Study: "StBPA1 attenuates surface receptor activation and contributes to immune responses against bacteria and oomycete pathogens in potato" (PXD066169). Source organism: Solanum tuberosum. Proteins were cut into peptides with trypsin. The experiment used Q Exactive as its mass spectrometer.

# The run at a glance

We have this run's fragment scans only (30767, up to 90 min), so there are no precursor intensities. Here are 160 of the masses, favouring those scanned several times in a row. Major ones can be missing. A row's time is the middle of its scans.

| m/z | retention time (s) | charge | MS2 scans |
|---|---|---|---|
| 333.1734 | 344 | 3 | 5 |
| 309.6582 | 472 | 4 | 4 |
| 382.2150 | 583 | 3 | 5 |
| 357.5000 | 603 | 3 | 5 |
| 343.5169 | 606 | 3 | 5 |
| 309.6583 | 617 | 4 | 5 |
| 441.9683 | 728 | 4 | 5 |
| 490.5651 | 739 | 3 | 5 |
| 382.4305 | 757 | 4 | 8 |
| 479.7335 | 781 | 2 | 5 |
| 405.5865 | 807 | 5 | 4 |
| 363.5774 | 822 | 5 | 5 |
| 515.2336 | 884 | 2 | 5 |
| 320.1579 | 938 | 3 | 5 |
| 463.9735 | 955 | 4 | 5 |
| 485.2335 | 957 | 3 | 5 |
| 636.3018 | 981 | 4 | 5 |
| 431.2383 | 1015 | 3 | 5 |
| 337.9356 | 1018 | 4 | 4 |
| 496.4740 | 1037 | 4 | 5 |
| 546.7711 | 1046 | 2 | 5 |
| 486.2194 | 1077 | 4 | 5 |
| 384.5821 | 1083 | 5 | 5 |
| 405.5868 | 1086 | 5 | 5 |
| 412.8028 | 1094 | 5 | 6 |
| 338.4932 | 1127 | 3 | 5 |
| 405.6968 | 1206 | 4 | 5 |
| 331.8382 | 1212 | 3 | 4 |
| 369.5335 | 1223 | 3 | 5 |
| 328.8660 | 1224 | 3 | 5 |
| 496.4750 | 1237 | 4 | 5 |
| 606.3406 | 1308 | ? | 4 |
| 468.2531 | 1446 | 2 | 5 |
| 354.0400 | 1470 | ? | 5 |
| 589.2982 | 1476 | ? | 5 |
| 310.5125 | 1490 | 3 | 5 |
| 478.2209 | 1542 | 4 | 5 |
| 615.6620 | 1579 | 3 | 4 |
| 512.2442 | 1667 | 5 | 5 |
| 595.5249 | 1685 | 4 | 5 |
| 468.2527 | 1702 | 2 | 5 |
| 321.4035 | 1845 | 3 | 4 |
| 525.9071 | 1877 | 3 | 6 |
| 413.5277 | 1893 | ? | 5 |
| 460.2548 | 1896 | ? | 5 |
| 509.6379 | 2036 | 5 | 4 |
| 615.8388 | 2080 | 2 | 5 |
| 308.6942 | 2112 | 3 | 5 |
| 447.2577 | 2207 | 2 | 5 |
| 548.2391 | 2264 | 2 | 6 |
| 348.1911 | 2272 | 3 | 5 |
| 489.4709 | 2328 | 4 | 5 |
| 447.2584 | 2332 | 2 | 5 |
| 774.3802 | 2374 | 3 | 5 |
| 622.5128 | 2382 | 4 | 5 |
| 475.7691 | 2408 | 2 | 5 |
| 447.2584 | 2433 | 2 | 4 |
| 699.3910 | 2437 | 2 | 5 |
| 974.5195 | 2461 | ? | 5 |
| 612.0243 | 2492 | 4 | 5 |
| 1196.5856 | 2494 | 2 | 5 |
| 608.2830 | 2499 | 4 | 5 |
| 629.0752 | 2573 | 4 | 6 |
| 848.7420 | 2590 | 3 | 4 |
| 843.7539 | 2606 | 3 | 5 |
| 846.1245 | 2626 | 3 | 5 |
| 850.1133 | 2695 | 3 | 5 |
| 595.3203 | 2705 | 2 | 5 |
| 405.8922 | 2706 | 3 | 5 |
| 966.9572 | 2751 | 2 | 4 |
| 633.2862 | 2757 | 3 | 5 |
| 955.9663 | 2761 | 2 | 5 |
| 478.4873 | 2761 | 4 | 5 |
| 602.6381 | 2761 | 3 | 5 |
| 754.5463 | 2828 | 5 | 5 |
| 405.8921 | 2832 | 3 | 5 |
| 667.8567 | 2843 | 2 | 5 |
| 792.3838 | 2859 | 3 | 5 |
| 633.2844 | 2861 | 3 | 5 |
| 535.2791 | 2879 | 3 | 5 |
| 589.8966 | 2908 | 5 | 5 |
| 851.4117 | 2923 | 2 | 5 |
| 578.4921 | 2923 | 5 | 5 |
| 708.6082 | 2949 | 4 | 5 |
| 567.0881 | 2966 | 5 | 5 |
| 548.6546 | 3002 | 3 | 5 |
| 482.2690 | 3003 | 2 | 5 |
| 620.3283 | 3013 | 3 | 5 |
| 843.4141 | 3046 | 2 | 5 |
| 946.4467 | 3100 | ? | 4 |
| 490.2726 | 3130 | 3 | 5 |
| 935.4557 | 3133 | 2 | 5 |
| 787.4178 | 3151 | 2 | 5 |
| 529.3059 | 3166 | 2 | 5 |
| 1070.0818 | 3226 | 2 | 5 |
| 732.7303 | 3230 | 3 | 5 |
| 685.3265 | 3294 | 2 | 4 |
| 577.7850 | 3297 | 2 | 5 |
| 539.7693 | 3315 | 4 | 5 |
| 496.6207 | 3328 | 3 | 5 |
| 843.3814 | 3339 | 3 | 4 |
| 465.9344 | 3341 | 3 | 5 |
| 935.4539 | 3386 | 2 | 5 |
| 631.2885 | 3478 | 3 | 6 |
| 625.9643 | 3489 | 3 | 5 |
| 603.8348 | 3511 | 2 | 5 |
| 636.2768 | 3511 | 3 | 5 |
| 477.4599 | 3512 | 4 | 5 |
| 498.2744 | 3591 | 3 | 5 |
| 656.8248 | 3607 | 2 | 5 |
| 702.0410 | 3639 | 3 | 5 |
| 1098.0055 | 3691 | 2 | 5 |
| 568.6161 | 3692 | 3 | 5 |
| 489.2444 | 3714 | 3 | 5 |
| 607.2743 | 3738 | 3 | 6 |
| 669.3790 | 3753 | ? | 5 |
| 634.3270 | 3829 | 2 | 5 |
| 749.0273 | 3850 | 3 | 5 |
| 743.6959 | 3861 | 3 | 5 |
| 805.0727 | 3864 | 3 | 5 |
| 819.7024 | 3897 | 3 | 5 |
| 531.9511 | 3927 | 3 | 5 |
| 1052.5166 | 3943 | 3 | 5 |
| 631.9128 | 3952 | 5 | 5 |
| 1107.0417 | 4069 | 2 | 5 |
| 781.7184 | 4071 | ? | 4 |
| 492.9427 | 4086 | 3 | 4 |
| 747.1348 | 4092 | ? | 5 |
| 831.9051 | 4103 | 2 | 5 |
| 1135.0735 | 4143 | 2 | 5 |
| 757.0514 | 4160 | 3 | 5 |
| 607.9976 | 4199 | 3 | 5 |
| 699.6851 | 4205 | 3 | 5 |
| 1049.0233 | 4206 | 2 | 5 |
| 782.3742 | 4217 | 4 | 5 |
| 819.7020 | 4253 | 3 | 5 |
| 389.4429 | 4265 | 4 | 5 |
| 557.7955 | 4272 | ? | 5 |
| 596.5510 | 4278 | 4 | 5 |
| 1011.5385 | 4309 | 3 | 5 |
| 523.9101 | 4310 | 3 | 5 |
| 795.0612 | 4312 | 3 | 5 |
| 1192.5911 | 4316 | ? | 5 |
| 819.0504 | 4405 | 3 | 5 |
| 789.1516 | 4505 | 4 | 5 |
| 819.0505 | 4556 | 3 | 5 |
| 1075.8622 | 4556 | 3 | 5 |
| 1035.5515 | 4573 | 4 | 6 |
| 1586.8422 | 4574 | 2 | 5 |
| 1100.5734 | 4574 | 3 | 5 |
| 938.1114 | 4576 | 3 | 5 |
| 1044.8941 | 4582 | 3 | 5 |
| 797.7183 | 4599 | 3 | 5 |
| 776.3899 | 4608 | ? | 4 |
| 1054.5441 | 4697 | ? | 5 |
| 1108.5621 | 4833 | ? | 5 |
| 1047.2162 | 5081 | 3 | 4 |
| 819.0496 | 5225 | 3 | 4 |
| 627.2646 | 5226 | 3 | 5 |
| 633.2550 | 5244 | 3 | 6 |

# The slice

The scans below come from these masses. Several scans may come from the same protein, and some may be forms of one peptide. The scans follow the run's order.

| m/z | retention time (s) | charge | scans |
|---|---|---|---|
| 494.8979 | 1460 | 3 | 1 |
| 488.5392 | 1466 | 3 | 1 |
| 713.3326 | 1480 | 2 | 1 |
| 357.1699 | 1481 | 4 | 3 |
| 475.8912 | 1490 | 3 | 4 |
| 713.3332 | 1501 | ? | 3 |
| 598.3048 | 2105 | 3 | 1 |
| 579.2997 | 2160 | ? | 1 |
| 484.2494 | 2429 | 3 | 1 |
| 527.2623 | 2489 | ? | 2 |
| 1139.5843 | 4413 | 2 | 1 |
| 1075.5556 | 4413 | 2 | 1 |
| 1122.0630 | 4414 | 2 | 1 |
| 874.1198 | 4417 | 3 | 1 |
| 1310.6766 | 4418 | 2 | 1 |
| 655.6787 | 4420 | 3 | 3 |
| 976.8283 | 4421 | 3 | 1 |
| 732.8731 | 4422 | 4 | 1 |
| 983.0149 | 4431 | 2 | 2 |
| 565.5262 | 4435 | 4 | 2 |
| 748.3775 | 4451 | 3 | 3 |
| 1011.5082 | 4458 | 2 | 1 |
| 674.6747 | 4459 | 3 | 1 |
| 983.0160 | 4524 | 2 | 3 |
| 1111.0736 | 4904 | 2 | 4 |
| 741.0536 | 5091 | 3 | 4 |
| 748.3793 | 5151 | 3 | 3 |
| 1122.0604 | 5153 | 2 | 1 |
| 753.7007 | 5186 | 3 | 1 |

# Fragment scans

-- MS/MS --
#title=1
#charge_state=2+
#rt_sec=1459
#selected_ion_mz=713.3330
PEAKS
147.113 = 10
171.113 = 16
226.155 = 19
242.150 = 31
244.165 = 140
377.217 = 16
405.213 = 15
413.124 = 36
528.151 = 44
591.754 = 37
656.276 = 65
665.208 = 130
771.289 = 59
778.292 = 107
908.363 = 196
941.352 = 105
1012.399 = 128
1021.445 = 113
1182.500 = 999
Peak assignments: b(10) = 1182.500; y(7) = 908.363; y(2) = 244.165; y(8) = 1021.445; y(5) = 656.276; DHC[+57.0215]D internal = 528.151; b(10) 2+ = 591.754; DHC[+57.0215] internal = 413.124; b(3) = 242.150; y(2)-H2O = 226.155; b(2) = 171.113; a(4) = 377.217; b(4) = 405.213; y(1) = 147.113
Ranked matches:
1. GLAYLHDHC[+57.0215]DPK, confident, 99%
Protein: non-specific serine/threonine protein kinase (SERK3A, A0A060IW76)

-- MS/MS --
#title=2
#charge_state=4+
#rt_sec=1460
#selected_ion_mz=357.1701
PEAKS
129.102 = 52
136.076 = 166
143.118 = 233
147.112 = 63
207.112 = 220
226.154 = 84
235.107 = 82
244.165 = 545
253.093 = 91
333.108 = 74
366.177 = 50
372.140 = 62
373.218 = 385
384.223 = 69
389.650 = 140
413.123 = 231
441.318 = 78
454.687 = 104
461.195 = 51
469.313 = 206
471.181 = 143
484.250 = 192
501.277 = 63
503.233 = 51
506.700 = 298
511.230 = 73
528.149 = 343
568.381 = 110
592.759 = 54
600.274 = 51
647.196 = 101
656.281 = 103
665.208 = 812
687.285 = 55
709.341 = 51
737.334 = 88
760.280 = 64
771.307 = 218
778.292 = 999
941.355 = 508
Same neutral mass as scan 1, at another charge and at about the same time. Shared peaks include that scan's y(1), y(2) and y(5).
Peak assignments: y(2) = 244.165; DHC[+57.0215]D internal = 528.149; a(2) = 143.118; DHC[+57.0215] internal = 413.123; y(6) = 771.307; imm(Y) = 136.076; y(7) 2+ = 454.687; y(5) = 656.281; y(2)-H2O = 226.154; y(8) 2+ = 511.230; y(1) = 147.112; y(9) 2+ = 592.759; y(1)-H2O = 129.102; LHDH internal = 503.233; LHD internal = 366.177
Ranked matches:
1. GLAYLHDHC[+57.0215]DPK, confident, 99%
Protein: non-specific serine/threonine protein kinase (SERK3A, A0A060IW76)

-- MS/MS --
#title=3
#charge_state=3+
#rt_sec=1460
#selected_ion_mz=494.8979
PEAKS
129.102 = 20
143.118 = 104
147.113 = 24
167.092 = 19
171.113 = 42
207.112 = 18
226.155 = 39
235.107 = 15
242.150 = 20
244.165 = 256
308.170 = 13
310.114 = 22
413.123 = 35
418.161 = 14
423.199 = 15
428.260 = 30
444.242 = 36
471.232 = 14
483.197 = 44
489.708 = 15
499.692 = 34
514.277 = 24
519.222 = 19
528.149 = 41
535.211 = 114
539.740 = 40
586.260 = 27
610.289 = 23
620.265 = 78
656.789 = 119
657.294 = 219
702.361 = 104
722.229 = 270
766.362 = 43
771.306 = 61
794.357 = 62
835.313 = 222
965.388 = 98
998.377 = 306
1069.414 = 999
Compared with scan 1, this peptide measures about 57.02 Da heavier. The peaks in common include scan 1's b(2), b(3), y(1) and y(2). Moved by the same mass, divided by the ion's charge: that scan's b(10) 2+ to 620.265, y(7) to 965.388.
Peak assignments: y(2) = 244.165; y(10) 2+ = 656.789; a(2) = 143.118; y(7) = 965.388; b(10) 2+ = 620.265; y(6) = 771.306; y(7) 2+ = 483.197; b(2) = 171.113; DHC[+57.0215]D internal = 528.149; y(8) 2+ = 539.740; y(2)-H2O = 226.155; DHC[+57.0215] internal = 413.123; YLH[+57.0215]D internal = 586.260; y(1) = 147.113; y(1)-H2O = 129.102; b(3) = 242.150; y(4) = 519.222; LH[+57.0215]D internal = 423.199; YLH[+57.0215] internal = 471.232
Ranked matches:
1. GLAYLH[+57.0215]DHC[+57.0215]DPK, likely, 70%
Protein: non-specific serine/threonine protein kinase (SERK3A, A0A060IW76), if the peptide is right

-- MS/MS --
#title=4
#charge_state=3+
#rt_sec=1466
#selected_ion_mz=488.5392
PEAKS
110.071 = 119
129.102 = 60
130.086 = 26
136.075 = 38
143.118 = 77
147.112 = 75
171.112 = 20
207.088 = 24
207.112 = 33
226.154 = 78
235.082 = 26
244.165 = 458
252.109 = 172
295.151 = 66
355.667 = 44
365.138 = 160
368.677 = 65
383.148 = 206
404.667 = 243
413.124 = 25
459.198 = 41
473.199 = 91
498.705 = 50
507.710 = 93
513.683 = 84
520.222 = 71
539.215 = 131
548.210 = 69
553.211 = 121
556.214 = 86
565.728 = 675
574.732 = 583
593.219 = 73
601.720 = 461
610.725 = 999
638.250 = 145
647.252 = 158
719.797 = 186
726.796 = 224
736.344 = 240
Compared with scan 1, this peptide measures about 37.94 Da heavier. Shared peaks include scan 1's b(2), y(1) and y(2). Shifted by that mass, divided by the ion's charge: that scan's b(10) 2+ to 610.725.
Peak assignments: b(10) 2+ = 610.725; b(10)-H2O 2+ = 601.720; y(2) = 244.165; b(7) 2+ = 404.667; y(10) 2+ = 647.252; y(10)-H2O 2+ = 638.250; b(9) 2+ = 553.211; imm(H) = 110.071; b(8) 2+ = 473.199; y(2)-H2O = 226.154; a(2) = 143.118; y(1) = 147.112; y(1)-H2O = 129.102; imm(Y) = 136.075; y(1)-NH3 = 130.086; HC[+57.0215]D internal = 413.124; b(2) = 171.112
Ranked matches:
1. GLAYLHDHC[+57.0215]DPK with a calcium ion in place of two protons (+37.947 Da); the site is not settled, probable, 90%
Protein: non-specific serine/threonine protein kinase (SERK3A, A0A060IW76)

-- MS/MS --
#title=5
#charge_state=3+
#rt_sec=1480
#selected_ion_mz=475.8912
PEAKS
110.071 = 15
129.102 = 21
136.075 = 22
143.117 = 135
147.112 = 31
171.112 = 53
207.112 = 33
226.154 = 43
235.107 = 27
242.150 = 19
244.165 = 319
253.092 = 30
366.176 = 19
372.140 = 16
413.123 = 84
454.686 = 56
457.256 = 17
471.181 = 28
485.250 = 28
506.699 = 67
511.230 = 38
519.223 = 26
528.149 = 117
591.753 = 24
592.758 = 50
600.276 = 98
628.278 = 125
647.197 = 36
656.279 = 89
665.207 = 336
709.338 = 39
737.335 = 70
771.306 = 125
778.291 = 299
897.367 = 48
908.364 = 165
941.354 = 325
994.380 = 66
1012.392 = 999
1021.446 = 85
Same neutral mass as scan 1, in a different charge state and at about the same time. Shared peaks include that scan's b(2), b(3), b(10) 2+, y(1), y(2), y(5), y(7) and y(8).
Peak assignments: y(2) = 244.165; y(7) = 908.364; a(2) = 143.117; y(6) = 771.306; y(10) 2+ = 628.278; DHC[+57.0215]D internal = 528.149; y(5) = 656.279; y(8) = 1021.446; DHC[+57.0215] internal = 413.123; y(7) 2+ = 454.686; b(2) = 171.112; y(9) 2+ = 592.758; y(2)-H2O = 226.154; y(8) 2+ = 511.230; y(1) = 147.112; AYLH internal = 485.250; y(4) = 519.223; b(10) 2+ = 591.753; imm(Y) = 136.075; y(1)-H2O = 129.102; LHD internal = 366.176; b(3) = 242.150; imm(H) = 110.071
Ranked matches:
1. GLAYLHDHC[+57.0215]DPK, confident, 99%
Protein: non-specific serine/threonine protein kinase (SERK3A, A0A060IW76)

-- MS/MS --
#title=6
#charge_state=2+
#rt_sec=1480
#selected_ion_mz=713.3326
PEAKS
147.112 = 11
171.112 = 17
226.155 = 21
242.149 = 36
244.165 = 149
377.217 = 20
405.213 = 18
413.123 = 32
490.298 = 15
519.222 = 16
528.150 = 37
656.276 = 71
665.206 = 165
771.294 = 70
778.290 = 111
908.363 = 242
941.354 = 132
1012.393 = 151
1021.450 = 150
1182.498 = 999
Same neutral mass as scan 2, in a different charge state and at about the same time. Shared peaks include that scan's y(1), y(2) and y(5).
Peak assignments: b(10) = 1182.498; y(7) = 908.363; y(8) = 1021.450; y(2) = 244.165; y(5) = 656.276; DHC[+57.0215]D internal = 528.150; b(3) = 242.149; DHC[+57.0215] internal = 413.123; y(2)-H2O = 226.155; a(4) = 377.217; b(4) = 405.213; b(2) = 171.112; y(4) = 519.222; y(1) = 147.112
Ranked matches:
1. GLAYLHDHC[+57.0215]DPK, confident, 99%
Protein: non-specific serine/threonine protein kinase (SERK3A, A0A060IW76)

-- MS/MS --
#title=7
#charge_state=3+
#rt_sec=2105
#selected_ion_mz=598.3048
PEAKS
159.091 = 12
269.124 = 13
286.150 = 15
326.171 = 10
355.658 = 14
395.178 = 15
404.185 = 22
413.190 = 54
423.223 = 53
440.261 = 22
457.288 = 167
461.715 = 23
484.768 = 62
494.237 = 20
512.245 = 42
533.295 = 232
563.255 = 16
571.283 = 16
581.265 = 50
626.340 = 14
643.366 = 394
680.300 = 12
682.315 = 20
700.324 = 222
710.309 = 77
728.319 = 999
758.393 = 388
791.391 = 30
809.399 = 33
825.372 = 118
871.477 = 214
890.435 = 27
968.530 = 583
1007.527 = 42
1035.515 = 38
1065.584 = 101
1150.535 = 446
Peak assignments: b(6) = 728.319; y(7) = 968.530; b(10) = 1150.535; y(4) = 643.366; y(5) = 758.393; y(8) 2+ = 533.295; a(6) = 700.324; y(6) = 871.477; y(3) = 457.288; b(7) = 825.372; y(8) = 1065.584; b(6)-H2O = 710.309; y(7) 2+ = 484.768; b(7) 2+ = 413.190; PPLD internal = 423.223; b(5)-H2O = 581.265; b(4) = 512.245; b(9) = 1035.515; b(8) 2+ = 461.715; b(7)-H2O 2+ = 404.185; y(3)-NH3 = 440.261; b(4)-H2O = 494.237; b(2) = 286.150; y(4)-NH3 = 626.340; b(6)-H2O 2+ = 355.658; b(2)-NH3 = 269.124; imm(W) = 159.091; PLD internal = 326.171
Ranked matches:
1. ERPESEPPLDWPK[+57.0215]R, likely, 70%
Protein: non-specific serine/threonine protein kinase (SERK3A, A0A060IW76), if the peptide is right

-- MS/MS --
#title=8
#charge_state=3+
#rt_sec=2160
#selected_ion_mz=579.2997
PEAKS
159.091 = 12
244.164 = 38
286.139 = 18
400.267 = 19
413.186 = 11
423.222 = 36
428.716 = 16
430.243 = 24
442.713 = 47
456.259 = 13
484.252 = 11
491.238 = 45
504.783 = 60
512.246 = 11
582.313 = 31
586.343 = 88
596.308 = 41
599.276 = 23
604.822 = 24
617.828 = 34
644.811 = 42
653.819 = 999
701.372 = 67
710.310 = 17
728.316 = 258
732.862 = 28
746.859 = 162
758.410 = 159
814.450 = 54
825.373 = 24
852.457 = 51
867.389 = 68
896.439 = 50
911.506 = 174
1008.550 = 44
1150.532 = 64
Peak assignments: b(6) = 728.316; y(7) = 911.506; y(4) = 586.343; y(5) = 701.372; b(10) = 1150.532; y(8) 2+ = 504.783; y(6) = 814.450; y(8) = 1008.550; PPLD internal = 423.222; b(7) = 825.373; b(5) = 599.276; y(3) = 400.267; b(6)-H2O = 710.310; y(7) 2+ = 456.259; imm(W) = 159.091; b(4) = 512.246; a(4) = 484.252; b(7) 2+ = 413.186
Ranked matches:
1. ERPESEPPLDWPKR, confident, 99%
Protein: non-specific serine/threonine protein kinase (SERK3A, A0A060IW76)

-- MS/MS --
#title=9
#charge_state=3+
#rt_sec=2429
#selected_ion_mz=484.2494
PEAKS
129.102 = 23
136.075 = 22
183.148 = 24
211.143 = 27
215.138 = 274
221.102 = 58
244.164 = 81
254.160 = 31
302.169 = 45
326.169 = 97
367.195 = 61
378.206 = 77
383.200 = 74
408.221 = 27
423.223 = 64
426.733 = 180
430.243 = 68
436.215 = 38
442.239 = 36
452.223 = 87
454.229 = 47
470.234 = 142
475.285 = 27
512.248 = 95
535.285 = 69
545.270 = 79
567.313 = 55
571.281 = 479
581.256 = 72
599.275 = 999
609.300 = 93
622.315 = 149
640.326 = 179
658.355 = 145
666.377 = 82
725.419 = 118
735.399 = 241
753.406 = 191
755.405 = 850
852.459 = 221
Peak assignments: b(5) = 599.275; y(6) = 755.405; a(5) = 571.281; y(7) = 852.459; y(7) 2+ = 426.733; y(5) = 658.355; b(4) = 470.234; PLD internal = 326.169; PLDW internal = 512.248; PPLDW internal = 609.300; b(4)-H2O = 452.223; y(2) = 244.164; y(4) = 545.270; y(6) 2+ = 378.206; b(3) = 383.200; y(3) = 430.243; PPLD internal = 423.223; a(4) = 442.239; b(2) = 254.160; PL internal = 211.143; PL-CO internal = 183.148; y(1)-H2O = 129.102
Ranked matches:
1. RPESEPPLDWPK, confident, 99%
Protein: non-specific serine/threonine protein kinase (SERK3A, A0A060IW76)

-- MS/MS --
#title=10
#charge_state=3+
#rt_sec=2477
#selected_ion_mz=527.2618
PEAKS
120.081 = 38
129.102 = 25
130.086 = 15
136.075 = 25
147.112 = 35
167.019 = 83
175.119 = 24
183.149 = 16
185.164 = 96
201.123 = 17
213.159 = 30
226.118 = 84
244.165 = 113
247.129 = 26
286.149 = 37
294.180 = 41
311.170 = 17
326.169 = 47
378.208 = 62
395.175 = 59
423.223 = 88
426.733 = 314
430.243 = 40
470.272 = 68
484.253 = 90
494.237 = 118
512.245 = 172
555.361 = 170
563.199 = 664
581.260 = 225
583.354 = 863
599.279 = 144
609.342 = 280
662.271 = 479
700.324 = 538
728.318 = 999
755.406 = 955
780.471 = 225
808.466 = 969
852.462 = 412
Against scan 9, the neutral mass is about 129.04 Da heavier. The peaks in common include that scan's y(2), y(3), y(6), y(6) 2+, y(7) and y(7) 2+. Shifted by that mass: scan 9's b(3) to 512.245 (b(4) here), b(4) to 599.279 (b(5) here), b(5) to 728.318 (b(6) here).
Peak assignments: b(6) = 728.318; y(6) = 755.406; a(6) = 700.324; y(7) = 852.462; y(7) 2+ = 426.733; b(5)-H2O = 581.260; b(4) = 512.245; b(5) = 599.279; b(4)-H2O = 494.237; y(2) = 244.165; a(4) = 484.253; PPLD internal = 423.223; y(6) 2+ = 378.208; PLD internal = 326.169; y(3) = 430.243; b(2) = 286.149; y(1) = 147.112; y(1)-H2O = 129.102; y(1)-NH3 = 130.086
Ranked matches:
1. ERPESEPPLDWPK, confident, 99%
Protein: non-specific serine/threonine protein kinase (SERK3A, A0A060IW76)

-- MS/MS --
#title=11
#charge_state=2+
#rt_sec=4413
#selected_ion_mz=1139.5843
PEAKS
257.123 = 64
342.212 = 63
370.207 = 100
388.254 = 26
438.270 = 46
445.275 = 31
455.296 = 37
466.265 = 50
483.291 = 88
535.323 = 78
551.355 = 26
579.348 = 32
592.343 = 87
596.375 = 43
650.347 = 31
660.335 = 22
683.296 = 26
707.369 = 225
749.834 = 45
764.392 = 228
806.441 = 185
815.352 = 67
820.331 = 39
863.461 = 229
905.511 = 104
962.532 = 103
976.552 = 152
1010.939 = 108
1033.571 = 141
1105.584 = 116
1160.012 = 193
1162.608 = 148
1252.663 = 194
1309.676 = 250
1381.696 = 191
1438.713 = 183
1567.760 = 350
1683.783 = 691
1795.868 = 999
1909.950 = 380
Peak assignments: y(16) = 1795.868; y(14) = 1567.760; y(12) = 1309.676; y(8) = 863.461; y(7) = 764.392; y(6) = 707.369; y(13) = 1438.713; y(11) = 1162.608; y(10) = 1033.571; y(9) = 962.532; b(4) = 370.207; b(5) = 483.291; y(5) = 592.343; b(3) = 257.123; a(4) = 342.212; b(5)-NH3 = 466.265; b(6) = 596.375; a(5) = 455.296; b(6)-NH3 = 579.348; y(4) = 445.275; y(3) = 388.254
Ranked matches:
1. AANILLDEEFEAVVGDFGLAK[+57.0215], unlikely, 35%
2. AANILLDEEFEAVVGD[+57.0215]FGLAK, unlikely, 15%
3. AANILLDEEFE[+57.0215]AVVGDFGLAK, unlikely, 5%
The fragments leave the site open.
Protein: non-specific serine/threonine protein kinase (SERK3A, A0A060IW76), if the peptide is right

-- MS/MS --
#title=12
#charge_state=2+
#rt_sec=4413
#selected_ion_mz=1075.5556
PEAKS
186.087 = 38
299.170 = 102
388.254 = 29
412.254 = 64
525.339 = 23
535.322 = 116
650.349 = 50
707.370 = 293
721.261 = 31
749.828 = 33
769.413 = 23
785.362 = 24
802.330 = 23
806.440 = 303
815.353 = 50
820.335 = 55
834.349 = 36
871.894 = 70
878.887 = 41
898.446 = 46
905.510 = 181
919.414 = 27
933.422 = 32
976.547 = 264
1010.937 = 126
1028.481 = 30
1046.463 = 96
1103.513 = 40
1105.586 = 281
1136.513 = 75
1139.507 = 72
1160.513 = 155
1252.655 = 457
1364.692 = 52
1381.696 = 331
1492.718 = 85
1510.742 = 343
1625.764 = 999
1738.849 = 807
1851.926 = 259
Peak assignments: y(15) = 1625.764; y(16) = 1738.849; y(12) = 1252.655; y(14) = 1510.742; y(13) = 1381.696; y(8) = 806.440; y(7) = 707.370; y(11) = 1105.586; y(10) = 976.547; y(17) = 1851.926; y(9) = 905.510; y(5) = 535.322; b(3) = 299.170; y(14)-H2O = 1492.718; b(4) = 412.254; y(6) = 650.349; b(8) = 898.446; b(2) = 186.087; b(9)-NH3 = 1028.481; y(4) = 388.254; b(7) = 769.413; b(5) = 525.339
Ranked matches:
1. ANILLDEEFEAVVGDFGLAK, confident, 99%
Protein: non-specific serine/threonine protein kinase (SERK3A, A0A060IW76)

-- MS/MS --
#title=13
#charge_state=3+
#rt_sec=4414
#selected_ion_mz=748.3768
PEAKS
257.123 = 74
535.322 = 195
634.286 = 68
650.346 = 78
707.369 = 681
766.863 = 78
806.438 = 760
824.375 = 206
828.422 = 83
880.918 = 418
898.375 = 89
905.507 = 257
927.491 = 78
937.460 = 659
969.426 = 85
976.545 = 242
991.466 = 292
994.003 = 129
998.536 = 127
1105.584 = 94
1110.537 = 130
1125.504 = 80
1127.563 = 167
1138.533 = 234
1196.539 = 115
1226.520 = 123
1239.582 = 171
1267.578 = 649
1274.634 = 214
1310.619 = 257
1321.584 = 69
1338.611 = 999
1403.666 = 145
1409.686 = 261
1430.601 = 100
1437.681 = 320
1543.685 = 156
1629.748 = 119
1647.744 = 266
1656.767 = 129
Relative to scan 12, this peptide measures about 93.01 Da heavier. The peaks in common include that scan's y(5), y(6), y(7), y(8), y(9), y(10) and y(11). Moved by the same mass: that scan's b(8) to 991.466 (b(9) here).
Peak assignments: b(12) = 1338.611; y(8) = 806.438; y(7) = 707.369; y(17) 2+ = 937.460; b(11) = 1267.578; y(16) 2+ = 880.918; b(13) = 1437.681; b(9) = 991.466; y(15) = 1647.744; a(13) = 1409.686; y(9) = 905.507; a(12) = 1310.619; y(10) = 976.545; b(10) = 1138.533; y(15) 2+ = 824.375; y(5) = 535.322; a(11) = 1239.582; y(13) = 1403.666; a(10) = 1110.537; y(18) 2+ = 994.003; y(15)-H2O = 1629.748; y(11) = 1105.584; y(6) = 650.346; y(14) 2+ = 766.863; b(3) = 257.123; b(12)-NH3 = 1321.584
Ranked matches:
1. AANILLDEEFEAVVGDFGLAK with a sodium ion in place of a proton (+21.982 Da); the site is not settled, probable, 90%
Protein: non-specific serine/threonine protein kinase (SERK3A, A0A060IW76)

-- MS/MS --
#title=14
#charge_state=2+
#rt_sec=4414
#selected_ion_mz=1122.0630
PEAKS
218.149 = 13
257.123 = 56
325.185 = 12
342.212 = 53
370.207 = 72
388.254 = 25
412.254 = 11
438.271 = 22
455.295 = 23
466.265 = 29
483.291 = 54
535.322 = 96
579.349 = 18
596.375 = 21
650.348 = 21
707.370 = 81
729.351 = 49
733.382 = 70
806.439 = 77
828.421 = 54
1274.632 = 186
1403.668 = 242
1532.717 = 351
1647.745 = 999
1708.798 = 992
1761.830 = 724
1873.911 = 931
The same neutral mass as scan 13, at another charge and at about the same time. A modification may sit on another residue here, which would move the fragments between the two sites. Recurring here: scan 13's b(3), y(5), y(6), y(7), y(8), y(13) and y(15).
Peak assignments: y(15) = 1647.745; b(16) = 1708.798; y(17) = 1873.911; y(14) = 1532.717; y(13) = 1403.668; y(12) = 1274.632; y(5) = 535.322; y(7) = 707.370; y(8) = 806.439; b(4) = 370.207; b(3) = 257.123; b(5) = 483.291; a(4) = 342.212; b(5)-NH3 = 466.265; y(4) = 388.254; a(5) = 455.295; y(6) = 650.348; b(6) = 596.375; b(6)-NH3 = 579.349; y(2) = 218.149; ANIL internal = 412.254
Ranked matches:
1. AANILLDEEFEAVVGDFGLAK, carrying a sodium ion in place of a proton (+21.982 Da) at an undetermined site, probable, 90%
Protein: non-specific serine/threonine protein kinase (SERK3A, A0A060IW76)

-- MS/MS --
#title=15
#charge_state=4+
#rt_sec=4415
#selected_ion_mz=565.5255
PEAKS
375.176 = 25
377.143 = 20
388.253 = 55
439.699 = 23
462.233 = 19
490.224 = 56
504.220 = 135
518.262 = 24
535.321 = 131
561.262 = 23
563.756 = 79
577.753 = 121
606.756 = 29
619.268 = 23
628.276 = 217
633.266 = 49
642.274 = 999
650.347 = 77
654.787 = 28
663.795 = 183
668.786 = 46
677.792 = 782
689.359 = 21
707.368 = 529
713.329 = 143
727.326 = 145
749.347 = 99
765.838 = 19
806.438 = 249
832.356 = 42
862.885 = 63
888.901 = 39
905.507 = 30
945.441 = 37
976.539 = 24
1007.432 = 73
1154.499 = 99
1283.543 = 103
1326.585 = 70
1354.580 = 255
Against scan 14, the neutral mass is about 15.96 Da heavier. The peaks in common include scan 14's y(4), y(5), y(6), y(7) and y(8).
Peak assignments: y(7) = 707.368; b(12) = 1354.580; y(8) = 806.438; y(5) = 535.321; b(11) = 1283.543; b(10) = 1154.499; b(7) = 749.347; y(6) = 650.347; b(9) = 1007.432; a(12) = 1326.585; y(4) = 388.253; y(15) 2+ = 832.356; y(16) 2+ = 888.901; y(17) 2+ = 945.441; y(9) = 905.507; y(10) = 976.539; prec-NH3 4+ = 561.262; y(7)-H2O = 689.359; GDFG internal = 377.143
Ranked matches:
1. AANILLDEEFEAVVGDFGLAK plus a calcium ion in place of two protons (+37.947 Da), site not determined, probable, 90%
Protein: non-specific serine/threonine protein kinase (SERK3A, A0A060IW76)

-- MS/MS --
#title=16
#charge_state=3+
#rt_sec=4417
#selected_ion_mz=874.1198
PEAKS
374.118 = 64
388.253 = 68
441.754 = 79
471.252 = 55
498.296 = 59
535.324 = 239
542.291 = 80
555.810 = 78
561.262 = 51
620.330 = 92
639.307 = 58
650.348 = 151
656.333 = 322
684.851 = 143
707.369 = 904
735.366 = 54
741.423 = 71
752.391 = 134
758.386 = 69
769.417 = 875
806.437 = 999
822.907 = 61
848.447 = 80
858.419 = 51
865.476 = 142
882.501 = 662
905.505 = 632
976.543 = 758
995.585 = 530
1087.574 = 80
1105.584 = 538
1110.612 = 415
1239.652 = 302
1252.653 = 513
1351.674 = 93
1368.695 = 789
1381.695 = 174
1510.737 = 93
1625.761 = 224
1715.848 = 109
Compared with scan 12, the neutral mass is about 470.24 Da heavier. Shared peaks include that scan's y(8), y(9), y(10), y(11), y(12), y(13), y(14) and y(15). Shifted by that mass: that scan's b(2) to 656.333 (b(6) here), b(3) to 769.417 (b(7) here), b(4) to 882.501 (b(8) here), b(5) to 995.585 (b(9) here), b(7) to 1239.652 (b(11) here).
Peak assignments: y(8) = 806.437; y(7) = 707.369; b(7) = 769.417; b(12) = 1368.695; y(10) = 976.543; b(8) = 882.501; y(9) = 905.505; y(11) = 1105.584; b(9) = 995.585; y(12) = 1252.653; b(10) = 1110.612; b(6) = 656.333; b(11) = 1239.652; y(5) = 535.324; y(15) = 1625.761; y(13) = 1381.695; y(6) = 650.348; b(12) 2+ = 684.851; b(8)-NH3 = 865.476; b(7)-NH3 = 752.391; b(15) = 1715.848; y(14) = 1510.737; b(12)-NH3 = 1351.674; b(11) 2+ = 620.330; y(11)-H2O = 1087.574; b(5) = 542.291; b(8) 2+ = 441.754; b(10) 2+ = 555.810; a(7) = 741.423; b(13) 2+ = 758.386; y(4) = 388.253; DEE internal = 374.118; b(14) 2+ = 822.907; b(9) 2+ = 498.296; b(6)-NH3 = 639.307; b(4) = 471.252; b(15) 2+ = 858.419
Ranked matches:
1. DVK[+57.0215]AANILLDEEFEAVVGDFGLAK, possible, 60%
2. D[+57.0215]VKAANILLDEEFEAVVGDFGLAK, unlikely, 15%
The fragments leave the site open.
Protein: non-specific serine/threonine protein kinase (SERK3A, A0A060IW76), if the peptide is right

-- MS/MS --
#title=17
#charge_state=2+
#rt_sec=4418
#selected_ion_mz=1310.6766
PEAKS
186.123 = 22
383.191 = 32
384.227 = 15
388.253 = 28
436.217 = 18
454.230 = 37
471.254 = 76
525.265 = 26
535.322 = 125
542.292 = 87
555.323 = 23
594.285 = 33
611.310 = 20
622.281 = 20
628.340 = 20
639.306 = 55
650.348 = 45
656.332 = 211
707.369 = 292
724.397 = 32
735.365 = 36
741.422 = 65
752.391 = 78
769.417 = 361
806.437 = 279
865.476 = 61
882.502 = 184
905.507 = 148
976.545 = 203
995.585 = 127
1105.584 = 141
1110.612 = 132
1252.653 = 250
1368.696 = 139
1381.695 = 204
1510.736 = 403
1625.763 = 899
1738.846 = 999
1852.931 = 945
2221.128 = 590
Peak assignments: y(16) = 1738.846; y(15) = 1625.763; y(21) = 2221.128; y(14) = 1510.736; b(7) = 769.417; y(7) = 707.369; y(8) = 806.437; y(12) = 1252.653; b(6) = 656.332; y(13) = 1381.695; y(10) = 976.545; b(8) = 882.502; y(9) = 905.507; y(11) = 1105.584; b(12) = 1368.696; b(10) = 1110.612; b(9) = 995.585; y(5) = 535.322; b(5) = 542.292; b(7)-NH3 = 752.391; b(4) = 471.254; a(7) = 741.422; b(8)-NH3 = 865.476; b(6)-NH3 = 639.306; y(6) = 650.348; b(4)-NH3 = 454.230; b(3)-NH3 = 383.191; y(4) = 388.253; b(5)-NH3 = 525.265; a(6) = 628.340
Ranked matches:
1. DVK[+57.0215]AANILLDEEFEAVVGDFGLAK, unlikely, 35%
2. [+57.0215]-DVKAANILLDEEFEAVVGDFGLAK, unlikely, 30%
3. D[+57.0215]VKAANILLDEEFEAVVGDFGLAK, unlikely, 5%
The fragments leave the site open.
Protein: non-specific serine/threonine protein kinase (SERK3A, A0A060IW76), if the peptide is right

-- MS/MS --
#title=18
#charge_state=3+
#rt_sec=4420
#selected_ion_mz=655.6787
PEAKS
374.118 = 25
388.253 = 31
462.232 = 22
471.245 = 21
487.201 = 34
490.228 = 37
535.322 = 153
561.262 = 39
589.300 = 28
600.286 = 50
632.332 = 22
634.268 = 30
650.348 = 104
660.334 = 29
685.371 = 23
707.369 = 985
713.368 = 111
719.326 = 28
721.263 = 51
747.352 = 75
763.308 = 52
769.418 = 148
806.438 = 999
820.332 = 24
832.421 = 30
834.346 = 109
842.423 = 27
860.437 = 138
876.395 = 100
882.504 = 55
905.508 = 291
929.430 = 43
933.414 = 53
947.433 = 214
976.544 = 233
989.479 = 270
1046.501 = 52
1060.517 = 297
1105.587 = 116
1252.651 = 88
Relative to scan 12, this peptide measures about 185.08 Da lighter. Recurring here: scan 12's y(5), y(6), y(7), y(8), y(9), y(10), y(11) and y(12). Shifted by that mass: that scan's b(8) to 713.368 (b(6) here).
Peak assignments: y(8) = 806.438; y(7) = 707.369; b(9) = 1060.517; y(9) = 905.508; b(8) = 989.479; y(10) = 976.544; y(5) = 535.322; b(7) = 860.437; y(11) = 1105.587; b(6) = 713.368; y(6) = 650.348; y(12) = 1252.651; y(14)-NH3 2+ = 747.352; LDEE internal = 487.201; y(4) = 388.253; b(7)-H2O = 842.423; DEE internal = 374.118; a(6) = 685.371; y(6)-H2O = 632.332; LLDE internal = 471.245
Ranked matches:
1. ILLDEEFEAVVGDFGLAK, confident, 99%
Protein: non-specific serine/threonine protein kinase (SERK3A, A0A060IW76)

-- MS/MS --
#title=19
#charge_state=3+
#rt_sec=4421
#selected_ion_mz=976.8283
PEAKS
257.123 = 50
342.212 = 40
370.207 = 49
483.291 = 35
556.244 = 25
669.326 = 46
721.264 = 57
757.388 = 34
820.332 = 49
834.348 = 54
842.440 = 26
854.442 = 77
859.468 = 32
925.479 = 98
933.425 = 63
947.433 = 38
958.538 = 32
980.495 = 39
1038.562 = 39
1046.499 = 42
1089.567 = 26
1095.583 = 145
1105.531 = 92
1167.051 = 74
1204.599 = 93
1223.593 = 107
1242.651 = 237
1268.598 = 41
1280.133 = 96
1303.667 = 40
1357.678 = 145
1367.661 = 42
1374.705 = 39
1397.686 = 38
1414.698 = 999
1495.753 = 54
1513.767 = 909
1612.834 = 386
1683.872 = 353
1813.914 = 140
Compared with scan 15, this peptide measures about 669.39 Da heavier. Moved by the same mass, divided by the ion's charge: scan 15's y(15) 2+ to 1167.051 (y(20) 2+ here), y(16) 2+ to 1223.593 (y(21) 2+ here), y(17) 2+ to 1280.133 (y(22) 2+ here).
Peak assignments: y(12) = 1414.698; y(13) = 1513.767; y(14) = 1612.834; y(15) = 1683.872; y(10) = 1242.651; y(9) = 1095.583; y(11) = 1357.678; y(21) 2+ = 1223.593; y(7) = 925.479; y(22) 2+ = 1280.133; y(6) = 854.442; y(20) 2+ = 1167.051; y(13)-H2O = 1495.753; b(3) = 257.123; b(4) = 370.207; y(5) = 669.326; a(4) = 342.212; y(17) 2+ = 980.495; y(8) = 1038.562; b(13)-H2O = 1397.686; b(5) = 483.291; y(13) 2+ = 757.388; y(15) 2+ = 842.440; y(4) = 556.244
Ranked matches:
1. AANILLDEEFEAVVGDFGLAK[+57.0215]LMDYK, probable, 90%
Protein: non-specific serine/threonine protein kinase (SERK3A, A0A060IW76)

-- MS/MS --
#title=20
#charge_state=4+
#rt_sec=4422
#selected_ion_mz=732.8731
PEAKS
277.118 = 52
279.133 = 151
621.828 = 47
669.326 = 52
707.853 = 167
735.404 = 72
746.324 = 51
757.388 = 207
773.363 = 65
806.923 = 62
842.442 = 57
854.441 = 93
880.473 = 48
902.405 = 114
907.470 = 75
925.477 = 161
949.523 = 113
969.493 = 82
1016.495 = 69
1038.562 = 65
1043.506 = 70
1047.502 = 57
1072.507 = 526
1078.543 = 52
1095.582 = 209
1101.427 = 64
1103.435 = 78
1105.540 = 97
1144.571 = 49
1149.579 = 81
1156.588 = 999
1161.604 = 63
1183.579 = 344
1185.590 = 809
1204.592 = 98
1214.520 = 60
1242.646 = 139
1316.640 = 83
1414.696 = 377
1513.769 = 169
Peak assignments: y(12) = 1414.696; y(9) = 1095.582; y(13) 2+ = 757.388; y(13) = 1513.769; y(12) 2+ = 707.853; y(7) = 925.477; y(10) = 1242.646; y(6) = 854.441; b(12) = 1316.640; b(9) = 969.493; y(7)-H2O = 907.470; y(8) = 1038.562; y(14) 2+ = 806.923; y(15) 2+ = 842.442; y(5) = 669.326; y(10) 2+ = 621.828
Ranked matches:
1. AANILLDEEFEAVVGDFGLAK[+57.0215]LMDYK, possible, 40%
Protein: non-specific serine/threonine protein kinase (SERK3A, A0A060IW76), if the peptide is right

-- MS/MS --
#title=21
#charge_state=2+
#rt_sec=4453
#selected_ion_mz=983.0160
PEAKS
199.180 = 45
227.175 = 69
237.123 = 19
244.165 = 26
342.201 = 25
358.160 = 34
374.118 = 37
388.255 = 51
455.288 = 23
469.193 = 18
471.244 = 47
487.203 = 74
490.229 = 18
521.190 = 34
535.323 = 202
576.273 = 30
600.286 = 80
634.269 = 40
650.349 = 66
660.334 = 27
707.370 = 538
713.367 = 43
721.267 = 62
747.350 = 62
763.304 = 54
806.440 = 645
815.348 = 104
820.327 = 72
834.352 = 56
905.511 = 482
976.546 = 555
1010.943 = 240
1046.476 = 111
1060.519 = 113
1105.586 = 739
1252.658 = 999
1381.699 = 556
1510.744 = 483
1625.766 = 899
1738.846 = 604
Same neutral mass as scan 18, in a different charge state. The peaks in common include that scan's y(5), y(6), y(7), y(8), y(9), y(10), y(11) and y(12).
Peak assignments: y(12) = 1252.658; y(15) = 1625.766; y(11) = 1105.586; y(8) = 806.440; y(16) = 1738.846; y(13) = 1381.699; y(10) = 976.546; y(7) = 707.370; y(14) = 1510.744; y(9) = 905.511; y(5) = 535.323; b(9) = 1060.519; LDEE internal = 487.203; b(2) = 227.175; y(6) = 650.349; y(4) = 388.255; LLDE internal = 471.244; a(2) = 199.180; b(6) = 713.367; DEE internal = 374.118; LDE internal = 358.160; DEEF internal = 521.190; LLD internal = 342.201; b(4) = 455.288
Ranked matches:
1. ILLDEEFEAVVGDFGLAK, confident, 99%
Protein: non-specific serine/threonine protein kinase (SERK3A, A0A060IW76)

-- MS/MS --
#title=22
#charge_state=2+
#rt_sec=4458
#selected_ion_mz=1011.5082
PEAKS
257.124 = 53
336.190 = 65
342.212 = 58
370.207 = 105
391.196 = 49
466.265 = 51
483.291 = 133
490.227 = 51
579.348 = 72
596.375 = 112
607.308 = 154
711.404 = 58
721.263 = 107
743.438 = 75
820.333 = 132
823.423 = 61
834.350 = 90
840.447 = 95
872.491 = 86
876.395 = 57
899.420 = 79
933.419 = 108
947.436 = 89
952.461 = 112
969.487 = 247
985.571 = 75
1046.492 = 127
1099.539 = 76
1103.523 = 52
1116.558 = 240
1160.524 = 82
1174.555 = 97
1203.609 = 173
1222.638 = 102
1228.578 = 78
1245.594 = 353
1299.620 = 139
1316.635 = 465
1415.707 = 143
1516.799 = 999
Compared with scan 19, the neutral mass is about 906.46 Da lighter. The peaks in common include scan 19's b(3), b(4) and b(5). Moved by the same mass: that scan's y(10) to 336.190 (y(3) here), y(13) to 607.308 (y(6) here).
Peak assignments: b(12) = 1316.635; b(11) = 1245.594; b(9) = 969.487; b(10) = 1116.558; y(6) = 607.308; b(13) = 1415.707; b(12)-NH3 = 1299.620; b(5) = 483.291; b(6) = 596.375; b(9)-NH3 = 952.461; b(4) = 370.207; b(8) = 840.447; b(11)-NH3 = 1228.578; b(10)-NH3 = 1099.539; b(6)-NH3 = 579.348; y(3) = 336.190; b(8)-NH3 = 823.423; a(4) = 342.212; b(7) = 711.404; b(3) = 257.124; y(5)-H2O = 490.227; b(5)-NH3 = 466.265
Ranked matches:
1. AANILLDEEFEAVVGDFGL, confident, 99%
Protein: non-specific serine/threonine protein kinase (SERK3A, A0A060IW76)

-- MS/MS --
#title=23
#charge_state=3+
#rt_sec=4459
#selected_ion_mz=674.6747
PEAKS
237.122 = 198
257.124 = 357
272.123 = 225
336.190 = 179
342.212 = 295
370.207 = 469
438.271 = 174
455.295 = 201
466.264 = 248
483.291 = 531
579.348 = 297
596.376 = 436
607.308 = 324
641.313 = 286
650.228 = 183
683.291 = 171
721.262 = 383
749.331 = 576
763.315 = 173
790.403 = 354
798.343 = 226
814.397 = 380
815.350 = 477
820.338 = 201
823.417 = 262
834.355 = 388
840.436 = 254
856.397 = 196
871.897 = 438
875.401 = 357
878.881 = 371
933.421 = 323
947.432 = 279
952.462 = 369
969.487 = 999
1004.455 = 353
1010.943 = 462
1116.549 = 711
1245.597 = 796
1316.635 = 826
The same neutral mass as scan 22, in a different charge state and at about the same time. Shared peaks include that scan's b(6), b(8), b(9), b(10), b(11), b(12), y(3) and y(6).
Peak assignments: b(9) = 969.487; b(12) = 1316.635; b(11) = 1245.597; b(10) = 1116.549; b(5) = 483.291; b(4) = 370.207; b(6) = 596.376; b(9)-NH3 = 952.462; b(3) = 257.124; y(6) = 607.308; b(6)-NH3 = 579.348; a(4) = 342.212; b(8)-NH3 = 823.417; b(8) = 840.436; b(5)-NH3 = 466.264; VGD internal = 272.123; a(5) = 455.295; y(3) = 336.190
Ranked matches:
1. AANILLDEEFEAVVGDFGL, confident, 99%
Protein: non-specific serine/threonine protein kinase (SERK3A, A0A060IW76)

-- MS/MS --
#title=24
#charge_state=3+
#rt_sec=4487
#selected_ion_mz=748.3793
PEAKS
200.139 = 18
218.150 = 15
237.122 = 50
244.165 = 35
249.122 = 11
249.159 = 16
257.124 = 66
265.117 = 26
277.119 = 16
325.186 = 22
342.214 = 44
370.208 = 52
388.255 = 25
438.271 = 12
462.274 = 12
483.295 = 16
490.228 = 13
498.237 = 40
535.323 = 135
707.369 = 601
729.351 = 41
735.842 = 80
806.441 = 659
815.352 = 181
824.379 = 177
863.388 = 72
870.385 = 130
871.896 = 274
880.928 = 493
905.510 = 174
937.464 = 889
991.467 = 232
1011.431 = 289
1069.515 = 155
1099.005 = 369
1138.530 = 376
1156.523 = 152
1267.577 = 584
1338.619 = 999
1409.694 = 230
Same neutral mass as scan 14, in a different charge state. A modification may sit on another residue here, which would move the fragments between the two sites. The peaks in common include scan 14's b(3), b(4), b(5), y(2), y(4), y(5), y(7) and y(8).
Peak assignments: b(12) = 1338.619; y(17) 2+ = 937.464; y(8) = 806.441; y(7) = 707.369; b(11) = 1267.577; y(16) 2+ = 880.928; b(10) = 1138.530; b(9) = 991.467; y(15) 2+ = 824.379; y(9) = 905.510; y(5) = 535.323; b(3) = 257.124; b(4) = 370.208; a(4) = 342.214; y(4) = 388.255; y(2)-H2O = 200.139; b(5) = 483.295; EF internal = 277.119; y(2) = 218.150; EF-CO internal = 249.122
Ranked matches:
1. AANILLDEEFEAVVGDFGLAK with a sodium ion in place of a proton (+21.982 Da); the site is not settled, probable, 90%
Protein: non-specific serine/threonine protein kinase (SERK3A, A0A060IW76)

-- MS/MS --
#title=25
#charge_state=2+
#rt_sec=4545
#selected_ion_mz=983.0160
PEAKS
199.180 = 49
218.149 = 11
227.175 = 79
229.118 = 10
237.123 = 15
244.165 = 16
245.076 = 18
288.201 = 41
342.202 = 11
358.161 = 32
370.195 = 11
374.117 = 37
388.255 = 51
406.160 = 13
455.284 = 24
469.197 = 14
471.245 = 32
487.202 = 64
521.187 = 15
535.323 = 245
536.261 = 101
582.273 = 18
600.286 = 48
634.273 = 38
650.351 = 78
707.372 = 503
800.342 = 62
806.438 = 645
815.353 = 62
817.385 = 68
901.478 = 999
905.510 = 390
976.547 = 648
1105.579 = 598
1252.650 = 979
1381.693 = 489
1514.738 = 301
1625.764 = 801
The same precursor as scan 21, but 2 min later. Recurring here: scan 21's y(7), y(8), y(9), y(10), y(11), y(12), y(13) and y(15).
Peak assignments: y(12) = 1252.650; y(15) = 1625.764; y(10) = 976.547; y(8) = 806.438; y(11) = 1105.579; y(7) = 707.372; y(13) = 1381.693; y(9) = 905.510; y(5) = 535.323; b(2) = 227.175; y(6) = 650.351; LDEE internal = 487.202; y(4) = 388.255; a(2) = 199.180; DEE internal = 374.117; LLDE internal = 471.245; LDE internal = 358.161; b(4) = 455.284; DE internal = 245.076; DEEF internal = 521.187; EEF internal = 406.160; LLD internal = 342.202; y(2) = 218.149; LD internal = 229.118
Ranked matches:
1. ILLDEEFEAVVGDFGLAK, confident, 99%
Protein: non-specific serine/threonine protein kinase (SERK3A, A0A060IW76)

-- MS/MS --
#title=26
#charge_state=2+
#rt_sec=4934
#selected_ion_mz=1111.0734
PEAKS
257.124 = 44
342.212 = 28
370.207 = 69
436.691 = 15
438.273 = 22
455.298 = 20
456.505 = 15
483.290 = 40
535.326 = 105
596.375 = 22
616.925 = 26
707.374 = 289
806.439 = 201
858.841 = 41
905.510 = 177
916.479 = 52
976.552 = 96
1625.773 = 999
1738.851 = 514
Against scan 13, the neutral mass is about 21.98 Da lighter. Recurring here: that scan's b(3), y(5), y(7), y(8), y(9) and y(10). Shifted by that mass: that scan's y(15) to 1625.773.
Peak assignments: y(15) = 1625.773; y(16) = 1738.851; y(7) = 707.374; y(8) = 806.439; y(9) = 905.510; y(5) = 535.326; y(10) = 976.552; b(4) = 370.207; b(3) = 257.124; b(5) = 483.290; a(4) = 342.212; b(6) = 596.375; a(5) = 455.298
Ranked matches:
1. AANILLDEEFEAVVGDFGLAK, probable, 90%
Protein: non-specific serine/threonine protein kinase (SERK3A, A0A060IW76)

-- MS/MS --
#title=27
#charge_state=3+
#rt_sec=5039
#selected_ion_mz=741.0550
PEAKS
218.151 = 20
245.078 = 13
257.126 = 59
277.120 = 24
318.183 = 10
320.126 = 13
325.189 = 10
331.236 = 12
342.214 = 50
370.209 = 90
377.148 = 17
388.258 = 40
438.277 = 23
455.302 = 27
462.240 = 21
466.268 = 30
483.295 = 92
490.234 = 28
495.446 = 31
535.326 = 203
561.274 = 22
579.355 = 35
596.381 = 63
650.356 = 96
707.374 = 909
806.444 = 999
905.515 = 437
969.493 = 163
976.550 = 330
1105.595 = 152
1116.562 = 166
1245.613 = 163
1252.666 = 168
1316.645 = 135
The same neutral mass as scan 26, in a different charge state, but 2 min later. The peaks in common include that scan's b(4), b(5), b(6), y(5), y(7), y(8), y(9) and y(10).
Peak assignments: y(8) = 806.444; y(7) = 707.374; y(9) = 905.515; y(10) = 976.550; y(5) = 535.326; y(12) = 1252.666; b(10) = 1116.562; b(11) = 1245.613; b(9) = 969.493; y(11) = 1105.595; b(12) = 1316.645; y(6) = 650.356; b(5) = 483.295; b(4) = 370.209; b(6) = 596.381; b(3) = 257.126; a(4) = 342.214; y(4) = 388.258; b(6)-NH3 = 579.355; b(5)-NH3 = 466.268; a(5) = 455.302; EF internal = 277.120; y(2) = 218.151; GDFG internal = 377.148; DE internal = 245.078; GDF internal = 320.126; y(3) = 331.236; FGL internal = 318.183
Ranked matches:
1. AANILLDEEFEAVVGDFGLAK, probable, 90%
Protein: non-specific serine/threonine protein kinase (SERK3A, A0A060IW76)

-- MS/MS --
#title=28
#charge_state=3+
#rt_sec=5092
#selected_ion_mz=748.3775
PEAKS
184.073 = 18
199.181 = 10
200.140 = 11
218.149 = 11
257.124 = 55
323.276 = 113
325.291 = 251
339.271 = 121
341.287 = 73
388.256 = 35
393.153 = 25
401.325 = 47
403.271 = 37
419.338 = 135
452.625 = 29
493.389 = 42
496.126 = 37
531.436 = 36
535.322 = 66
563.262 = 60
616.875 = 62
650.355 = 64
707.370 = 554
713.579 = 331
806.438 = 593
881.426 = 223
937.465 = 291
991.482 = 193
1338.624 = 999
Same neutral mass as scan 14, at another charge, but 11 min later. A modification may sit on another residue here, which would move the fragments between the two sites. The peaks in common include scan 14's b(3), y(2), y(4), y(5), y(6), y(7) and y(8).
Peak assignments: b(12) = 1338.624; y(8) = 806.438; y(7) = 707.370; y(17) 2+ = 937.465; b(9) = 991.482; y(5) = 535.322; y(6) = 650.355; b(3) = 257.124; y(4) = 388.256; y(2) = 218.149; y(2)-H2O = 200.140
Ranked matches:
1. AANILLDEEFEAVVGDFGLAK and a sodium ion in place of a proton (+21.982 Da), position not fixed by the fragments, probable, 90%
Protein: non-specific serine/threonine protein kinase (SERK3A, A0A060IW76)

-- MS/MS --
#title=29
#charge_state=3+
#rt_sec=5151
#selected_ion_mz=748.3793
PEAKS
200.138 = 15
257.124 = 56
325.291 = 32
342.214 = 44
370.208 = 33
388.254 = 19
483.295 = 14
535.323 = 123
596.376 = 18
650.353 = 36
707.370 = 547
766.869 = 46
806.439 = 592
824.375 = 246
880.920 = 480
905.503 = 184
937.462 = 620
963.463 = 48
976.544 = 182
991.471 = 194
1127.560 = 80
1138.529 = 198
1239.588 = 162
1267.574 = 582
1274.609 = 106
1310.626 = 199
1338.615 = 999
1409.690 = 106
The same precursor as scan 24, but 11 min later. A modification may sit on another residue here, which would move the fragments between the two sites. Recurring here: that scan's y(4), y(5), y(7), y(8), y(9), y(15) 2+, y(16) 2+ and y(17) 2+.
Peak assignments: b(12) = 1338.615; y(17) 2+ = 937.462; y(8) = 806.439; b(11) = 1267.574; y(7) = 707.370; y(16) 2+ = 880.920; y(15) 2+ = 824.375; a(12) = 1310.626; b(10) = 1138.529; b(9) = 991.471; y(9) = 905.503; y(10) = 976.544; a(11) = 1239.588; y(5) = 535.323; b(3) = 257.124; y(14) 2+ = 766.869; a(4) = 342.214; y(6) = 650.353; b(4) = 370.208; y(4) = 388.254; b(6) = 596.376; y(2)-H2O = 200.138; b(5) = 483.295
Ranked matches:
1. AANILLDEEFEAVVGDFGLAK + a sodium ion in place of a proton (+21.982 Da) (site open), probable, 90%
Protein: non-specific serine/threonine protein kinase (SERK3A, A0A060IW76)

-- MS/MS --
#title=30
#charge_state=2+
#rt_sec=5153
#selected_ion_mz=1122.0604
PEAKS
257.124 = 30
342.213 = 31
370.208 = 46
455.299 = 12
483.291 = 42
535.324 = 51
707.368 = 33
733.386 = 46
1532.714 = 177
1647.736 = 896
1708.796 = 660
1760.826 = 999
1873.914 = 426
Peak assignments: y(16) = 1760.826; y(15) = 1647.736; b(16) = 1708.796; y(17) = 1873.914; y(14) = 1532.714; y(5) = 535.324; b(4) = 370.208; b(5) = 483.291; y(7) = 707.368; a(4) = 342.213; b(3) = 257.124; a(5) = 455.299
Ranked matches:
1. AANILLDEEFEAVVGDFGLAK with a sodium ion in place of a proton (+21.982 Da); the site is not settled, possible, 40%
Protein: non-specific serine/threonine protein kinase (SERK3A, A0A060IW76), if the peptide is right

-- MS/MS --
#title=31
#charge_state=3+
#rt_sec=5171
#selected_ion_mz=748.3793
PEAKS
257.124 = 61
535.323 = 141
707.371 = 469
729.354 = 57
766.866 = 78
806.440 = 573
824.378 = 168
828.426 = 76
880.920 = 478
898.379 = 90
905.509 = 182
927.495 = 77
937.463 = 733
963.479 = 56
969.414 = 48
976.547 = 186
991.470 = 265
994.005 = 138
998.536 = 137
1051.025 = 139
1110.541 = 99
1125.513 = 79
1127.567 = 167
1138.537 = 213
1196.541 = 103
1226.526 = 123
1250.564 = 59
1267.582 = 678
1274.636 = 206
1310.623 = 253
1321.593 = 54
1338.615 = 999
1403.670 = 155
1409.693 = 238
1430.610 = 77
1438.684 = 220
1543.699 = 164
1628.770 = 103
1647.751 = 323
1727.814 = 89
The same precursor as scan 24, but 11 min later. A modification may sit on another residue here, which would move the fragments between the two sites. Shared peaks include that scan's b(12), y(5), y(7), y(8), y(9), y(15) 2+, y(16) 2+ and y(17) 2+.
Peak assignments: b(12) = 1338.615; y(17) 2+ = 937.463; b(11) = 1267.582; y(8) = 806.440; y(16) 2+ = 880.920; y(7) = 707.371; y(15) = 1647.751; b(9) = 991.470; a(12) = 1310.623; b(10) = 1138.537; y(10) = 976.547; y(9) = 905.509; y(15) 2+ = 824.378; y(13) = 1403.670; y(5) = 535.323; y(19) 2+ = 1051.025; y(18) 2+ = 994.005; a(10) = 1110.541; y(14) 2+ = 766.866; b(3) = 257.124; b(11)-NH3 = 1250.564; a(9) = 963.479; b(12)-NH3 = 1321.593
Ranked matches:
1. AANILLDEEFEAVVGDFGLAK with a sodium ion in place of a proton (+21.982 Da); the site is not settled, probable, 90%
Protein: non-specific serine/threonine protein kinase (SERK3A, A0A060IW76)

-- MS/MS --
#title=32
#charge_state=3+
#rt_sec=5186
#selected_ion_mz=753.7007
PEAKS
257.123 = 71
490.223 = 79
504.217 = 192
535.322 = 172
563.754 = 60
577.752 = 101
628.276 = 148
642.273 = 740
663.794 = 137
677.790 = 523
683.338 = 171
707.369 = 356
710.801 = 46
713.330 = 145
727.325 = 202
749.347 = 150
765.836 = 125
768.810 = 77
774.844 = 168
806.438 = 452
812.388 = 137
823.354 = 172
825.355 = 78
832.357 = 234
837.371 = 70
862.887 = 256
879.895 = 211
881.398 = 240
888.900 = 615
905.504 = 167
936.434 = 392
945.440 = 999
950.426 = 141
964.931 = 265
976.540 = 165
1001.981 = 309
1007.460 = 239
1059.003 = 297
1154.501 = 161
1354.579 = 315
Same neutral mass as scan 15, at another charge, but 13 min later. The peaks in common include scan 15's y(5), y(7), y(8), y(9), y(10), y(15) 2+, y(16) 2+ and y(17) 2+.
Peak assignments: y(17) 2+ = 945.440; y(16) 2+ = 888.900; y(8) = 806.438; y(17)-H2O 2+ = 936.434; y(7) = 707.369; b(12) = 1354.579; y(18) 2+ = 1001.981; y(19) 2+ = 1059.003; y(15) 2+ = 832.357; y(16)-H2O 2+ = 879.895; y(15)-H2O 2+ = 823.354; y(5) = 535.322; y(9) = 905.504; y(10) = 976.540; b(10) = 1154.501; b(7) = 749.347; b(3) = 257.123
Ranked matches:
1. AANILLDEEFEAVVGDFGLAK with a calcium ion in place of two protons (+37.947 Da); the site is not settled, probable, 90%
Protein: non-specific serine/threonine protein kinase (SERK3A, A0A060IW76)

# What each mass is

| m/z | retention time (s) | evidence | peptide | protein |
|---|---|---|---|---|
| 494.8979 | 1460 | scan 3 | GLAYLH[+57.0215]DHC[+57.0215]DPK (uncertain) | SERK3A, if the peptide is right |
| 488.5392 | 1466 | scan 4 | GLAYLHDHC[+57.0215]DPK + a calcium ion in place of two protons (+37.947 Da) (site open) | SERK3A |
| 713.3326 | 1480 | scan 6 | GLAYLHDHC[+57.0215]DPK | SERK3A |
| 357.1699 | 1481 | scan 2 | GLAYLHDHC[+57.0215]DPK | SERK3A |
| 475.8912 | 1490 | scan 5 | GLAYLHDHC[+57.0215]DPK | SERK3A |
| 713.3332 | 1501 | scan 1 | GLAYLHDHC[+57.0215]DPK | SERK3A |
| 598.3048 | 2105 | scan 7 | ERPESEPPLDWPK[+57.0215]R (uncertain) | SERK3A, if the peptide is right |
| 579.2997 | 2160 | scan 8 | ERPESEPPLDWPKR | SERK3A |
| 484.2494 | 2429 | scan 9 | RPESEPPLDWPK | SERK3A |
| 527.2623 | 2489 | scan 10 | ERPESEPPLDWPK | SERK3A |
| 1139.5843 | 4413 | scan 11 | AANILLDEEFEAVVGDFGLAK[+57.0215] (only a guess) | SERK3A, if the peptide is right |
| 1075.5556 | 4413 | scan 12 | ANILLDEEFEAVVGDFGLAK | SERK3A |
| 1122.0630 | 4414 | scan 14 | AANILLDEEFEAVVGDFGLAK, carrying a sodium ion in place of a proton (+21.982 Da) at an undetermined site | SERK3A |
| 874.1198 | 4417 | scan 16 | DVK[+57.0215]AANILLDEEFEAVVGDFGLAK (uncertain) | SERK3A, if the peptide is right |
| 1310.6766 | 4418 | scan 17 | DVK[+57.0215]AANILLDEEFEAVVGDFGLAK (only a guess) | SERK3A, if the peptide is right |
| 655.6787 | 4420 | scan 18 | ILLDEEFEAVVGDFGLAK | SERK3A |
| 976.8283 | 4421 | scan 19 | AANILLDEEFEAVVGDFGLAK[+57.0215]LMDYK | SERK3A |
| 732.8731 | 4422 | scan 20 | AANILLDEEFEAVVGDFGLAK[+57.0215]LMDYK (only a guess) | SERK3A, if the peptide is right |
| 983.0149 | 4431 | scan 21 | ILLDEEFEAVVGDFGLAK | SERK3A |
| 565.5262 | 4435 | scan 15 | AANILLDEEFEAVVGDFGLAK + a calcium ion in place of two protons (+37.947 Da) (site open) | SERK3A |
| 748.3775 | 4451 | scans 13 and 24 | AANILLDEEFEAVVGDFGLAK with a sodium ion in place of a proton (+21.982 Da) (unlocalised) | SERK3A |
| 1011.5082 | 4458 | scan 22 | AANILLDEEFEAVVGDFGL | SERK3A |
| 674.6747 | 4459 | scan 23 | AANILLDEEFEAVVGDFGL | SERK3A |
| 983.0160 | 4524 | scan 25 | ILLDEEFEAVVGDFGLAK | SERK3A |
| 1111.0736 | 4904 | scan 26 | AANILLDEEFEAVVGDFGLAK | SERK3A |
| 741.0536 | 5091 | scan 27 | AANILLDEEFEAVVGDFGLAK | SERK3A |
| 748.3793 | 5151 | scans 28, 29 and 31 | AANILLDEEFEAVVGDFGLAK with a sodium ion in place of a proton (+21.982 Da); the site is not settled | SERK3A |
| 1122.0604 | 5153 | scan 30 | AANILLDEEFEAVVGDFGLAK and a sodium ion in place of a proton (+21.982 Da), position not fixed by the fragments (only a guess) | SERK3A, if the peptide is right |
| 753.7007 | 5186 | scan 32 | AANILLDEEFEAVVGDFGLAK + a calcium ion in place of two protons (+37.947 Da) (site open) | SERK3A |

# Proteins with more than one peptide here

- Scans 1, 2, 4, 5, 6, 8, 9, 10, 12, 13, 14, 15, 18, 19, 21, 22, 23, 24, 25, 26, 27, 28, 29, 31 and 32: 9 peptides of non-specific serine/threonine protein kinase (SERK3A, A0A060IW76). These scans cover residues 379-392, 402-413 and 421-446 of its 615 residues. Scans 3, 7, 11, 16, 17, 20 and 30 may belong here too.